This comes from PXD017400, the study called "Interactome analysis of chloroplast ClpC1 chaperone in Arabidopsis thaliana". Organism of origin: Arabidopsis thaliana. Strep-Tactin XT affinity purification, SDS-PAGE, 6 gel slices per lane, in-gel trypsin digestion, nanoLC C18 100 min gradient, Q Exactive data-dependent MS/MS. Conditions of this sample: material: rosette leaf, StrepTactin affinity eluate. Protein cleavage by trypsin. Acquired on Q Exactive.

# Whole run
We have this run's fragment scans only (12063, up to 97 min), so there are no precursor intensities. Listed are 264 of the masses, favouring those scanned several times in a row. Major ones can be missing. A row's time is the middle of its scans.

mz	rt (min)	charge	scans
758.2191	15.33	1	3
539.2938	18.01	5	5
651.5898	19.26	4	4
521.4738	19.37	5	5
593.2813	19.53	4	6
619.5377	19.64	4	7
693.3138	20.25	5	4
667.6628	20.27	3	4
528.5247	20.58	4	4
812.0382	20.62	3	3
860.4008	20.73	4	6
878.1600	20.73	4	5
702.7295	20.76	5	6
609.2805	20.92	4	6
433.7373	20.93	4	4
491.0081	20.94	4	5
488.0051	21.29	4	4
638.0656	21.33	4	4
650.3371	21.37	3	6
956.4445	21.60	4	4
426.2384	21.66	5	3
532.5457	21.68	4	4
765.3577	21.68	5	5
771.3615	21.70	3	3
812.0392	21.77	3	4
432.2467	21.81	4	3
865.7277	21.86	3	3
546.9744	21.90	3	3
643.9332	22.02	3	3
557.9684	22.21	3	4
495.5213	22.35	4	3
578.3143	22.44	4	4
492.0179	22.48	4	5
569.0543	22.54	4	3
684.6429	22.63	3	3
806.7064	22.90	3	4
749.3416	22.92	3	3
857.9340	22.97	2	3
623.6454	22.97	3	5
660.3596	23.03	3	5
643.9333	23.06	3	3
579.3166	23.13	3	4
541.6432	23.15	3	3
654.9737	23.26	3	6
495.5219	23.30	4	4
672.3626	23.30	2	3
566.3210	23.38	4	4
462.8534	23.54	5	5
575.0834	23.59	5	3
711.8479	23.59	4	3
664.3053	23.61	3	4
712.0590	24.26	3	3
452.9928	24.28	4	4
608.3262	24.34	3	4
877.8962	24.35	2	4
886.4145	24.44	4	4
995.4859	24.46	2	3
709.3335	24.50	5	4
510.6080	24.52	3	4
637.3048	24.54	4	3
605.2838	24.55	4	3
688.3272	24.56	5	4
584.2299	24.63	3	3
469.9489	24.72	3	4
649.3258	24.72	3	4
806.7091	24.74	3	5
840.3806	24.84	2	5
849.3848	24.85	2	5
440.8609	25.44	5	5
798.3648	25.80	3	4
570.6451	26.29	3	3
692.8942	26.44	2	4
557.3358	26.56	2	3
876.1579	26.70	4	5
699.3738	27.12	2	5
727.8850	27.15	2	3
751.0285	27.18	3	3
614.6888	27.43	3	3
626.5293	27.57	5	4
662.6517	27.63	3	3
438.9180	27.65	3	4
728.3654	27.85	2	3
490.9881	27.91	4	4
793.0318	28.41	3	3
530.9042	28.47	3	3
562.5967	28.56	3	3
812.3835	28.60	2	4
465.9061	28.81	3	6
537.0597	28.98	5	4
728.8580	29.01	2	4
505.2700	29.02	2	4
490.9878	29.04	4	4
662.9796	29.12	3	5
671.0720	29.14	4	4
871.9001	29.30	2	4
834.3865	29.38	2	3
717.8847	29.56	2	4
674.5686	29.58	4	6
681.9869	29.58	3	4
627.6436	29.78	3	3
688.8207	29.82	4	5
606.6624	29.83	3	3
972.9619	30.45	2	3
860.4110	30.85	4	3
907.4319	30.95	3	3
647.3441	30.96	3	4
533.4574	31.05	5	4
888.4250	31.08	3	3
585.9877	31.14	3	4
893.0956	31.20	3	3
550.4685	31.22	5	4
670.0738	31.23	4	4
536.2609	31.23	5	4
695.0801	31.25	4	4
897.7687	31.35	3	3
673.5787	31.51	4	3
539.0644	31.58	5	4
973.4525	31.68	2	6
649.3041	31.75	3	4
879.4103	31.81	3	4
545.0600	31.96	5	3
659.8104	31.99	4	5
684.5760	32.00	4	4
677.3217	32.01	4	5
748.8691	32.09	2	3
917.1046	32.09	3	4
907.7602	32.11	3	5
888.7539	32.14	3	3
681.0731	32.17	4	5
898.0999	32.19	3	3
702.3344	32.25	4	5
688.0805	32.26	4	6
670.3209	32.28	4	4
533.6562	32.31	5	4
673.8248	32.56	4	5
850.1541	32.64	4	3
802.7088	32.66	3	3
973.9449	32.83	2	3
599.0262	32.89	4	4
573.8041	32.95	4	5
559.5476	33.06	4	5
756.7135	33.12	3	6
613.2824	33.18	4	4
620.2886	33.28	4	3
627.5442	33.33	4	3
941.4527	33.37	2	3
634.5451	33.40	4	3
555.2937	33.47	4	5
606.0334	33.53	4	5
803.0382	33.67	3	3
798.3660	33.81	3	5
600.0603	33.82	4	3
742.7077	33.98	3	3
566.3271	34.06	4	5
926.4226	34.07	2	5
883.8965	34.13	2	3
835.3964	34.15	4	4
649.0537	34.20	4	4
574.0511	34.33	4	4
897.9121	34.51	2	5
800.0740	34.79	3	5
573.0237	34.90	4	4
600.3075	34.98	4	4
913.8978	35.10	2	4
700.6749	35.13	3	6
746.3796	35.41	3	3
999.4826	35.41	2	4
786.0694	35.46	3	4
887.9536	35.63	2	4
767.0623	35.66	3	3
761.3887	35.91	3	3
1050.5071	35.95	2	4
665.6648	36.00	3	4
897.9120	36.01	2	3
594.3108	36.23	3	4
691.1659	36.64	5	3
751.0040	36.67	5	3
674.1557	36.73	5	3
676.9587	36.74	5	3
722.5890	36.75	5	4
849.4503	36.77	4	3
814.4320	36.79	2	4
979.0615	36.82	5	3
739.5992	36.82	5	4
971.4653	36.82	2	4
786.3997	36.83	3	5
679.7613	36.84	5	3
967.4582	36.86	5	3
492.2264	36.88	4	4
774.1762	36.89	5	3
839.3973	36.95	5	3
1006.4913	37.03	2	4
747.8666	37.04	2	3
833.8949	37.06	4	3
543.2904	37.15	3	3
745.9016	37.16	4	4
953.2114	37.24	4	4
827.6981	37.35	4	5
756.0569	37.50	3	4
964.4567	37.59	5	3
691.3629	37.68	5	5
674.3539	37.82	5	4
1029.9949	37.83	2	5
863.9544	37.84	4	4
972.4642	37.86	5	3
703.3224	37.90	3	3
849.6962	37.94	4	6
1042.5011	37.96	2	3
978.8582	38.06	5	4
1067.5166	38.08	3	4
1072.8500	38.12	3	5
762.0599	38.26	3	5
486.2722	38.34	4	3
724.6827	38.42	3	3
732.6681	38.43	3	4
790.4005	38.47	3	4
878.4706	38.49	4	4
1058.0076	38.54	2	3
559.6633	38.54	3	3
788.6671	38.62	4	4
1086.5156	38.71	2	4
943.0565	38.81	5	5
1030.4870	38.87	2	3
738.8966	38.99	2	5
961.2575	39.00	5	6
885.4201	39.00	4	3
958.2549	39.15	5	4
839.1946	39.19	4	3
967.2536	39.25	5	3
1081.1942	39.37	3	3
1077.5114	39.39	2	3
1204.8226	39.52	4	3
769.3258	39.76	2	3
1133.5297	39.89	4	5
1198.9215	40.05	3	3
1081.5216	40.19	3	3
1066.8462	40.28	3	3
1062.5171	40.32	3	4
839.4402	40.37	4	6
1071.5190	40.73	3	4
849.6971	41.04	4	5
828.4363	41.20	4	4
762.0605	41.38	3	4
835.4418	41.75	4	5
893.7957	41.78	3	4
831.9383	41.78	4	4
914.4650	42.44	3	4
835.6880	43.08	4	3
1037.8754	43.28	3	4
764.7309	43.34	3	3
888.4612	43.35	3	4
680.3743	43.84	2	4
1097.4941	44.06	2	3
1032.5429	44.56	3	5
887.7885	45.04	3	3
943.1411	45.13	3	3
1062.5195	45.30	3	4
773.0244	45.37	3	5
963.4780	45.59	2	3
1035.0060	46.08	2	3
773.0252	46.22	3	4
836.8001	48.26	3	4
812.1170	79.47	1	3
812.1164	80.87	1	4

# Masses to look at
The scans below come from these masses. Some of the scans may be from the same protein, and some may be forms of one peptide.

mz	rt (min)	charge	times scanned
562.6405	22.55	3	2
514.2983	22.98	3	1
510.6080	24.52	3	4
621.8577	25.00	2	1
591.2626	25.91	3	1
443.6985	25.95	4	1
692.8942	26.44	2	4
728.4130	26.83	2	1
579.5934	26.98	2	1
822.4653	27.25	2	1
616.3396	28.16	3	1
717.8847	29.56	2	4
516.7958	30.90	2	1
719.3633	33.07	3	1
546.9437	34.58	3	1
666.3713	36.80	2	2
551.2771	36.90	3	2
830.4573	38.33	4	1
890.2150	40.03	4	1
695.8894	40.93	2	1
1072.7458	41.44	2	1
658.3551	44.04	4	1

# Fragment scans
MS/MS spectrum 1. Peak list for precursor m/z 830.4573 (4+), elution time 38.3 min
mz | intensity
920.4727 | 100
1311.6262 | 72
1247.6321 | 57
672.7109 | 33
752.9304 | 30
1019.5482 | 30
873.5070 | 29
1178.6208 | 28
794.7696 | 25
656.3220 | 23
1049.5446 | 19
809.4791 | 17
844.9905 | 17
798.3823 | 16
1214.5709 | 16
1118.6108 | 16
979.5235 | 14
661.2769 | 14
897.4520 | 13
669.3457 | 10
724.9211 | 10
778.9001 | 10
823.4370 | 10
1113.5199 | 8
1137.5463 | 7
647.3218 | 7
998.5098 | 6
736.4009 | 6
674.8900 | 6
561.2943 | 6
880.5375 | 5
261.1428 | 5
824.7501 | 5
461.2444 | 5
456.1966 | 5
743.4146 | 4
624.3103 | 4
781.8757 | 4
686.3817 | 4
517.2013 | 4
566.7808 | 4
Best candidate: LFIVHAKPNAVSAVGLAGPGTAEVVPYVDADLK - high
Labelled peaks:
561.29	y5
674.89	b13^2
752.93	b15^2
778.90	y15-NH3^2
809.48	b16^2
844.99	b17^2
873.51	b18^2
920.47	y8
1019.55	y9
1118.61	y10
1247.63	y11

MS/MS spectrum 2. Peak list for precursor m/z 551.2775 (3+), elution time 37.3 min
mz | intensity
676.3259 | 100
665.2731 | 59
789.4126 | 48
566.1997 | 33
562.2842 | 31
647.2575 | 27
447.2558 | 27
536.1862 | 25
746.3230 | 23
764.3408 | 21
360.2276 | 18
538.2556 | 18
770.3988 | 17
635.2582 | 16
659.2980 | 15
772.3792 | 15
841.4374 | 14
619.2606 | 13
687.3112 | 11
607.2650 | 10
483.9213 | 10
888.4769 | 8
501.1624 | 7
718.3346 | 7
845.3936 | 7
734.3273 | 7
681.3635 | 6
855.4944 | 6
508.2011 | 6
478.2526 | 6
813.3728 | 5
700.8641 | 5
Best candidate: DSPLEVVVLNDSGGVK, carrying an aluminium ion in place of three protons (+23.958 Da) at an undetermined site - high
Labelled peaks:
360.23	y4
447.26	y5
562.28	y6
566.20	b5
647.26	b6-H2O
659.30	y7-NH3
665.27	b6
676.33	y7
746.32	b7-H2O
764.34	b7
772.38	y8-NH3
789.41	y8
845.39	b8-H2O
888.48	y9

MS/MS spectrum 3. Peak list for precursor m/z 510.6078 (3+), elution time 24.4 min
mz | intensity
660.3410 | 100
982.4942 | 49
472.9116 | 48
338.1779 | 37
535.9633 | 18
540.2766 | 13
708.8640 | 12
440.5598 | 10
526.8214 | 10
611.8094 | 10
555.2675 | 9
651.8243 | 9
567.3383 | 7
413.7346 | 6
Best candidate: LPPIQSGDRIDYR - high
Labelled peaks:
338.18	y2
440.56	y11^3
472.91	y12^3
555.27	y9^2
611.81	y10^2
651.82	y11-NH3^2
660.34	y11^2
708.86	y12^2

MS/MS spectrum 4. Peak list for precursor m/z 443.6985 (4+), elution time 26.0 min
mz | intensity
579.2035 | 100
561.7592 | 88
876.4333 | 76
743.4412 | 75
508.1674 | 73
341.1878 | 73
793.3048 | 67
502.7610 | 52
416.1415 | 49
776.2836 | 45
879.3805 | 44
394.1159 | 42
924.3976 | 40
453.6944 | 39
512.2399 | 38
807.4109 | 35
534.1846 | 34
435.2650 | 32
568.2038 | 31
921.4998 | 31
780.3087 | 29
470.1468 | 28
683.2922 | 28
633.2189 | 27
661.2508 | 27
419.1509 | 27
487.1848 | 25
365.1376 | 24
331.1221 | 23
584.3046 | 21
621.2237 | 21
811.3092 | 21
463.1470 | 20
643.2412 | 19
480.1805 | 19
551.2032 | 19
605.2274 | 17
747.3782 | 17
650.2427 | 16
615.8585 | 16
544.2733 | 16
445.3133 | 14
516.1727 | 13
Best candidate: YDDNAAVVIDQEGNPK, carrying an aluminium ion in place of three protons (+23.958 Da) at an undetermined site - low
Labelled peaks:
416.14	int(DDNA)
453.69	y8-H2O^2
508.17	b4
512.24	y9^2
544.27	y5
579.20	b5
633.22	b6-NH3
650.24	b6
793.30	y7-H2O
811.31	y7
924.40	y8

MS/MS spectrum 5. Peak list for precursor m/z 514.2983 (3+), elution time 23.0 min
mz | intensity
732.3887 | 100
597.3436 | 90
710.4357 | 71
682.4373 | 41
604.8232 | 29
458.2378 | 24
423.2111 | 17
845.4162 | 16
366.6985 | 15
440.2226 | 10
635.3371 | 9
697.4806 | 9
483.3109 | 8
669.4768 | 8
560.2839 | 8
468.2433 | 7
Best candidate: RAAALNIVPTSTGAAK - high
Labelled peaks:
366.70	y8^2
483.31	b5
597.34	b6
635.34	y7
682.44	a7
710.44	b7
732.39	y8

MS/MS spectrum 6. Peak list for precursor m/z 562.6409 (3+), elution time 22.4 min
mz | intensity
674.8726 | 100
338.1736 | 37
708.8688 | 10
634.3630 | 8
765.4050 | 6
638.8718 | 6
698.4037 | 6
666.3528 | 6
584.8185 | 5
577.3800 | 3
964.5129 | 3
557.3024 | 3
Best candidate: RLPPIQSGDRIDYR - high
Labelled peaks:
577.38	b5
666.35	b12-NH3^2
674.87	b12^2
708.87	y12^2
765.41	y13^2
964.51	b9

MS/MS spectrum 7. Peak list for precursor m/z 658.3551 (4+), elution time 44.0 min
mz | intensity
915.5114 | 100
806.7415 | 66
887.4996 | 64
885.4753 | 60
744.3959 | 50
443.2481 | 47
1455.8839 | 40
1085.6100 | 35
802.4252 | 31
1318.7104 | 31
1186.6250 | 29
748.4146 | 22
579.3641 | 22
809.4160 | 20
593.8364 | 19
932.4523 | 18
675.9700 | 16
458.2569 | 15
Best candidate: VINDRFGIVEGLMTTVHSITATQK - high
Labelled peaks:
443.25	y8^2
458.26	b8^2
593.84	y11^2
744.40	y14^2
748.41	y7
802.43	b7
806.74	y22^3
885.48	y8
915.51	b8
1085.61	y10
1186.63	y11

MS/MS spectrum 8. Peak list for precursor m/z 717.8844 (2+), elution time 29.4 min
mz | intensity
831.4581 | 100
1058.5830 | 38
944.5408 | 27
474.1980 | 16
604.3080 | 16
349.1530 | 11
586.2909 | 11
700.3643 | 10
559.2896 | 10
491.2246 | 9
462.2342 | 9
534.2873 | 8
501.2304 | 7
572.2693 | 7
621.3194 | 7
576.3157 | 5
Best candidate: AASFNIIPSSTGAAK - high
Labelled peaks:
349.15	int(SFN)
462.23	int(SFNI)
474.20	b5-NH3
491.22	b5
501.23	int(PSSTGA)
534.29	y6
576.32	a6
604.31	b6
621.32	y7
700.36	b7-NH3
831.46	y9
944.54	y10
1058.58	y11

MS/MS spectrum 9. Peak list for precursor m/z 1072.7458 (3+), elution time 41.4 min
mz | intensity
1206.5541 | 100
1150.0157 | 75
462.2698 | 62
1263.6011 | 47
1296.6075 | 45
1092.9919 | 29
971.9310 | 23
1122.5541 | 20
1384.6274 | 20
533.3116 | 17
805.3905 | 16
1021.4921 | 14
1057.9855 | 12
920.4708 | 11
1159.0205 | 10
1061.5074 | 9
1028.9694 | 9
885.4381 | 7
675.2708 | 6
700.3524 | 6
Best candidate: not identified

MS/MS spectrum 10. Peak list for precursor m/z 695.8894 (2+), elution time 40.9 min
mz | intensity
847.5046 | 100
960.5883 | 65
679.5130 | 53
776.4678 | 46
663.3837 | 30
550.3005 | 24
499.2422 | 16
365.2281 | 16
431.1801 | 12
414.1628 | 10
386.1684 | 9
Best candidate: GTSNALALINAFAK - high
Labelled peaks:
414.16	b5-NH3
550.30	y5
663.38	y6
776.47	y7
847.50	y8
960.59	y9

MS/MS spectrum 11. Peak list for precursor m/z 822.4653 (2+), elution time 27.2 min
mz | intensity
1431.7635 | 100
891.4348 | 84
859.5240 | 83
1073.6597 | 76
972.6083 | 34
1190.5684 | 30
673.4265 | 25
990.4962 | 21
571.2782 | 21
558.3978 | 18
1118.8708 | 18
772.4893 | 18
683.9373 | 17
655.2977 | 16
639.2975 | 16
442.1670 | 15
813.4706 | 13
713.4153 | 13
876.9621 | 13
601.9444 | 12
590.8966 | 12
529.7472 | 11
Best candidate: IVDNETISVDGKLIK - very high
Labelled peaks:
558.40	y5
571.28	b5
655.30	b6-NH3
673.43	y6
772.49	y7
813.47	prec-H2O^2
859.52	y8
972.61	y9
1073.66	y10
1431.76	y13

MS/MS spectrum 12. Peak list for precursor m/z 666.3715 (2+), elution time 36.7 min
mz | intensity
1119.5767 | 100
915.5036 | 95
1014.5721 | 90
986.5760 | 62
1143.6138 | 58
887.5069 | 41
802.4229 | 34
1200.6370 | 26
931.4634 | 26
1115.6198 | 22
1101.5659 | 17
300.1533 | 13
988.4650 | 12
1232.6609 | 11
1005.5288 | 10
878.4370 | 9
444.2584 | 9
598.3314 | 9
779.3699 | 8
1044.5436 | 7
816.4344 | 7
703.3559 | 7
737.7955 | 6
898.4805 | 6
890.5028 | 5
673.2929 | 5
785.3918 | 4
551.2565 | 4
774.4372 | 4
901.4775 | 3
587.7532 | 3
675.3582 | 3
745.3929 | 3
Best candidate: VINDRFGIVEGL - very high
Labelled peaks:
300.15	y3-H2O
598.33	b5
745.39	b6
785.39	b7-NH3
802.42	b7
887.51	a8
890.50	y8
898.48	b8-NH3
915.50	b8
986.58	a9
1005.53	y9
1014.57	b9
1101.57	y10-H2O
1115.62	a10
1119.58	y10
1143.61	b10
1200.64	b11
1232.66	y11

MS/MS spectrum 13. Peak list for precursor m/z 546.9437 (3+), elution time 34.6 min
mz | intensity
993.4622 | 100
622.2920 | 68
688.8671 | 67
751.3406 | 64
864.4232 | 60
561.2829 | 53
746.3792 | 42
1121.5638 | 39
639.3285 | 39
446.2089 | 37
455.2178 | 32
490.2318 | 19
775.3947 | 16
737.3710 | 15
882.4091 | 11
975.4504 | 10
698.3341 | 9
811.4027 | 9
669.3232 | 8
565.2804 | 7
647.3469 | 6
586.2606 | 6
Best candidate: FDVGVKEIEGW[Dioxidation]TAR - high
Labelled peaks:
561.28	y9^2
565.28	y4
622.29	y5
639.33	y11^2
688.87	y12^2
737.37	y13-H2O^2
746.38	y13^2
751.34	y6
775.39	b7
864.42	y7
975.45	y8-H2O
993.46	y8
1121.56	y9

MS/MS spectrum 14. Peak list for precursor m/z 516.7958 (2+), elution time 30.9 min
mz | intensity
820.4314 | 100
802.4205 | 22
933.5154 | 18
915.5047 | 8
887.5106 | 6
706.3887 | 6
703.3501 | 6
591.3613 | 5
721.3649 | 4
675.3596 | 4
Against scan 12, the neutral mass is about 299.15 Da lighter. Shared peaks include scan 12's b7 and b8. Shifted by that mass: that scan's y8 to 591.36 (y5 here), y9 to 706.39 (y6 here), y10 to 820.43 (y7 here), y11 to 933.52 (y8 here).
Best candidate: VINDRFGIV - very high
Labelled peaks:
591.36	y5
706.39	y6
802.42	b7
820.43	y7
887.51	a8
915.50	b8
933.52	y8

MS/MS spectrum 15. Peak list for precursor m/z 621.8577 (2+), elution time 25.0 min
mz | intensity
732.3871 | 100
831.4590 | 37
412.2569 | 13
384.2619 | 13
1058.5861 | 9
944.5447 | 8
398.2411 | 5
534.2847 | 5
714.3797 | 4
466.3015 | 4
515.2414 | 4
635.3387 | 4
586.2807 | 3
Against scan 5, the neutral mass is about 298.17 Da lighter. Shared peaks include that scan's y7 and y8. Moved by the same mass: scan 5's b7 to 412.26 (b4 here).
Best candidate: ALNIVPTSTGAAK - very high
Labelled peaks:
384.26	a4
412.26	b4
534.28	y6
635.34	y7
714.38	y8-H2O
732.39	y8
831.46	y9
944.54	y10
1058.59	y11

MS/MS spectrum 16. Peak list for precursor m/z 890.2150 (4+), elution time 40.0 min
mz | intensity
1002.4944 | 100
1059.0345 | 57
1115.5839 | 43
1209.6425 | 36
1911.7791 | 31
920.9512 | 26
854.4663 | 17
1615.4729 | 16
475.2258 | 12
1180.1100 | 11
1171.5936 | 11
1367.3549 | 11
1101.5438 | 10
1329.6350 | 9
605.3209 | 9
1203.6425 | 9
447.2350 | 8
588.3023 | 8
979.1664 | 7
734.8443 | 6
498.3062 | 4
Best candidate: [Gln->pyro-Glu]-QTYVLDKNGVVQLIYNNQFQPEKHIDETLK - high
Labelled peaks:
475.23	b4
588.30	b5
605.32	y5
920.95	y15^2
1002.49	b9
1059.03	y17^2
1101.54	b10
1115.58	y18^2
1209.64	y10

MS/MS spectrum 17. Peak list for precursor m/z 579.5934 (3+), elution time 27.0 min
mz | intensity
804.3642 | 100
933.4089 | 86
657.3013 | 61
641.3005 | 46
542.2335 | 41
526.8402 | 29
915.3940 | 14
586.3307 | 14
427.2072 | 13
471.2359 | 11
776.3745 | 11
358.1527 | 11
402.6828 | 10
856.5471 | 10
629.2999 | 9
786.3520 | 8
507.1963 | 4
Best candidate: HGYIGEFEYVDDHR - very high
Labelled peaks:
358.15	b3
402.68	b7^2
427.21	y3
471.24	b4
542.23	y4
641.30	y5
657.30	b6
776.37	a7
786.35	b7-H2O
804.36	b7
915.39	b8-H2O
933.41	b8

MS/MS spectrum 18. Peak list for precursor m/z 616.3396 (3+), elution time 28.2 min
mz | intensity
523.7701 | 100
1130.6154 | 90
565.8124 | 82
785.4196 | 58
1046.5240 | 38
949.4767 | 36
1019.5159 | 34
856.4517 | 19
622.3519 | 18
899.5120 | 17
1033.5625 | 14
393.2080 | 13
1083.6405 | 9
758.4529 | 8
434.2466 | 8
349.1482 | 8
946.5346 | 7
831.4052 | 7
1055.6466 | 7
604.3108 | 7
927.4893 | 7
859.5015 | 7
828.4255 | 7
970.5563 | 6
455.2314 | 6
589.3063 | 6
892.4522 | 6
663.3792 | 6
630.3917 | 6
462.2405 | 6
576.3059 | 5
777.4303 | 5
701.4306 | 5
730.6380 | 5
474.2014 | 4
Best candidate: AASFNIIPSSTGAAK[Carbamidomethyl]AVGK - very low
Labelled peaks:
349.15	int(SFN)
474.20	b5-NH3
565.81	y12^2
604.31	b6
622.35	y13^2
630.39	y6
701.43	y7
758.45	y8
859.50	y9
946.53	y10
1033.56	y11
1130.62	y12

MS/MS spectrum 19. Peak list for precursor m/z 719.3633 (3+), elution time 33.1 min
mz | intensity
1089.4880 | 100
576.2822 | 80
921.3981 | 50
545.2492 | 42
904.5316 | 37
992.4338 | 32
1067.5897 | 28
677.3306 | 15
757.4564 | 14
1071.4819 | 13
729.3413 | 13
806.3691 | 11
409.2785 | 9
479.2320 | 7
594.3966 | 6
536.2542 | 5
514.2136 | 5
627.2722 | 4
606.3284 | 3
Best candidate: GKPVVLYFYPADETPGC[Propionamide]TK - moderate
Labelled peaks:
409.28	int(PVVL)
479.23	y4
514.21	int(PADET)
545.25	y10^2
576.28	y5
594.40	b6
677.33	y6
757.46	b7
806.37	y7
904.53	b8
921.40	y8
992.43	y9
1067.59	b9
1071.48	y10-H2O
1089.49	y10

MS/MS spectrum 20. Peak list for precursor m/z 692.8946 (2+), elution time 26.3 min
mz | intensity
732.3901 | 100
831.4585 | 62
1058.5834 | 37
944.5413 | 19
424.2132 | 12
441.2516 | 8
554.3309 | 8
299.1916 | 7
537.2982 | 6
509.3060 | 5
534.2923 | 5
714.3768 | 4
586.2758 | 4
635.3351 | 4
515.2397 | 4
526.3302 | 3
Compared with scan 15, the neutral mass is about 142.07 Da heavier. Shared peaks include that scan's y6, y7, y8, y9, y10 and y11. Moved by the same mass: that scan's b4 to 554.33 (b6 here).
Best candidate: AAALNIVPTSTGAAK - high
Labelled peaks:
424.21	b5-NH3
441.25	b5
534.29	y6
537.30	b6-NH3
554.33	b6
635.34	y7
714.38	y8-H2O
732.39	y8
831.46	y9
944.54	y10
1058.58	y11

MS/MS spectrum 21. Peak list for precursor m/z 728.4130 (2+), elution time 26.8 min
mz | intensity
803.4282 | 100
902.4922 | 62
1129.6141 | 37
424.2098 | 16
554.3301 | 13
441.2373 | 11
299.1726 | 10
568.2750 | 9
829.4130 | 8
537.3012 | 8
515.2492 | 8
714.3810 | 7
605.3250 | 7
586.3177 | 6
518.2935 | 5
Compared with scan 20, this peptide measures about 71.04 Da heavier. Recurring here: that scan's b6. Shifted by that mass: that scan's y6 to 605.33 (y7 here), y8 to 803.43 (y9 here), y9 to 902.49 (y10 here), y11 to 1129.61 (y12 here).
Best candidate: AAALNIVPTSTGAAKA - high
Labelled peaks:
299.17	int(ALN)
515.25	int(PTSTGA)
518.29	y6
537.30	b6-NH3
554.33	b6
605.33	y7
803.43	y9
902.49	y10
1129.61	y12

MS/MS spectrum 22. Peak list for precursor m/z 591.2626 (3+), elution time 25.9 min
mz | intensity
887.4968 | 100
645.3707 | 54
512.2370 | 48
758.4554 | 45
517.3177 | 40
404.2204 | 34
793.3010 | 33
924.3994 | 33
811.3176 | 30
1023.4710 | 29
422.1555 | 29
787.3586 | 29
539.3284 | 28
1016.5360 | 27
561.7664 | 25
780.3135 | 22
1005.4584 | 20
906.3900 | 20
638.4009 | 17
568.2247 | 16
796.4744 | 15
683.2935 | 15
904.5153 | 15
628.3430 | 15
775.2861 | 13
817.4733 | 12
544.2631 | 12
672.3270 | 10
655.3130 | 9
Best candidate: YDDNAAVVIDQEGNPK plus an aluminium ion in place of three protons (+23.958 Da), site not determined - low
Labelled peaks:
512.24	y9^2
544.26	y5
561.77	y10^2
655.31	y6-NH3
672.33	y6
793.30	y7-H2O
811.32	y7
906.39	y8-H2O
924.40	y8
1005.46	y9-H2O
1023.47	y9

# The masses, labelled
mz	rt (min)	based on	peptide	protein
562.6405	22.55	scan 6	RLPPIQSGDRIDYR	rps18
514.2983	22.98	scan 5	RAAALNIVPTSTGAAK	GAPB (or a close relative)
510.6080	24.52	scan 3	LPPIQSGDRIDYR	rps18
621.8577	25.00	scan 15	ALNIVPTSTGAAK	GAPB (or a close relative)
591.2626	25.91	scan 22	YDDNAAVVIDQEGNPK with an aluminium ion in place of three protons (+23.958 Da); the site is not settled (only a guess)	rpl14, if the peptide is right
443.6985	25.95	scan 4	YDDNAAVVIDQEGNPK and an aluminium ion in place of three protons (+23.958 Da), position not fixed by the fragments (only a guess)	rpl14, if the peptide is right
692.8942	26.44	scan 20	AAALNIVPTSTGAAK	GAPB (or a close relative)
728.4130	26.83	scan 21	AAALNIVPTSTGAAKA	GAPB (or a close relative)
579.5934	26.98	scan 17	HGYIGEFEYVDDHR	RPS15AA (or a close relative)
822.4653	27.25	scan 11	IVDNETISVDGKLIK	GAPB
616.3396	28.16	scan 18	AASFNIIPSSTGAAK[Carbamidomethyl]AVGK (only a guess)	GAPC2 (or a close relative), if the peptide is right
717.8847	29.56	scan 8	AASFNIIPSSTGAAK	GAPC2 (or a close relative)
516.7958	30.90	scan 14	VINDRFGIV	GAPC2 (or a close relative)
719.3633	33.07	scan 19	GKPVVLYFYPADETPGC[Propionamide]TK (uncertain)	PRXQ, if the peptide is right
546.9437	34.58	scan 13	FDVGVKEIEGW[Dioxidation]TAR	RPS15AA (or a close relative)
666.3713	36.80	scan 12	VINDRFGIVEGL	GAPC2 (or a close relative)
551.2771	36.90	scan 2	DSPLEVVVLNDSGGVK with an aluminium ion in place of three protons (+23.958 Da); the site is not settled	GAPB
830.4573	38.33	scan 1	LFIVHAKPNAVSAVGLAGPGTAEVVPYVDADLK	Adenine nucleotide alpha hydrolases-like superfamily protein (O82240)
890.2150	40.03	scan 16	[Gln->pyro-Glu]-QTYVLDKNGVVQLIYNNQFQPEKHIDETLK	PRXQ
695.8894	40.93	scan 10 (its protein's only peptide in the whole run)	GTSNALALINAFAK	PMEI11 (rests on one peptide)
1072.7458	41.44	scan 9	no label	-
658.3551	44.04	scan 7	VINDRFGIVEGLMTTVHSITATQK	GAPC2 (or a close relative)

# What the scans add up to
- Scans 2, 5, 11, 15, 20 and 21: 6 peptides of Glyceraldehyde-3-phosphate dehydrogenase GAPB, chloroplastic (GAPB, P25857). These scans cover residues 105-120, 141-155 and 282-298 of its 447 residues. 4 of the peptides could also come from a close relative.
- Scans 3 and 6: 2 peptides of Small ribosomal subunit protein bS18c (rps18, P56807). These scans cover residues 18-31 of its 101 residues.
- Scans 7, 8, 12 and 14: 4 peptides of Glyceraldehyde-3-phosphate dehydrogenase GAPC2, cytosolic (GAPC2, Q9FX54). These scans cover residues 167-190 and 205-219 of its 338 residues. Each could also come from a close relative. Scan 18 may belong here too.
- Scans 13 and 17: 2 peptides of Small ribosomal subunit protein uS8z/uS8w (RPS15AA, P42798). These scans cover residues 44-57 and 79-92 of its 130 residues. Each could also come from a close relative.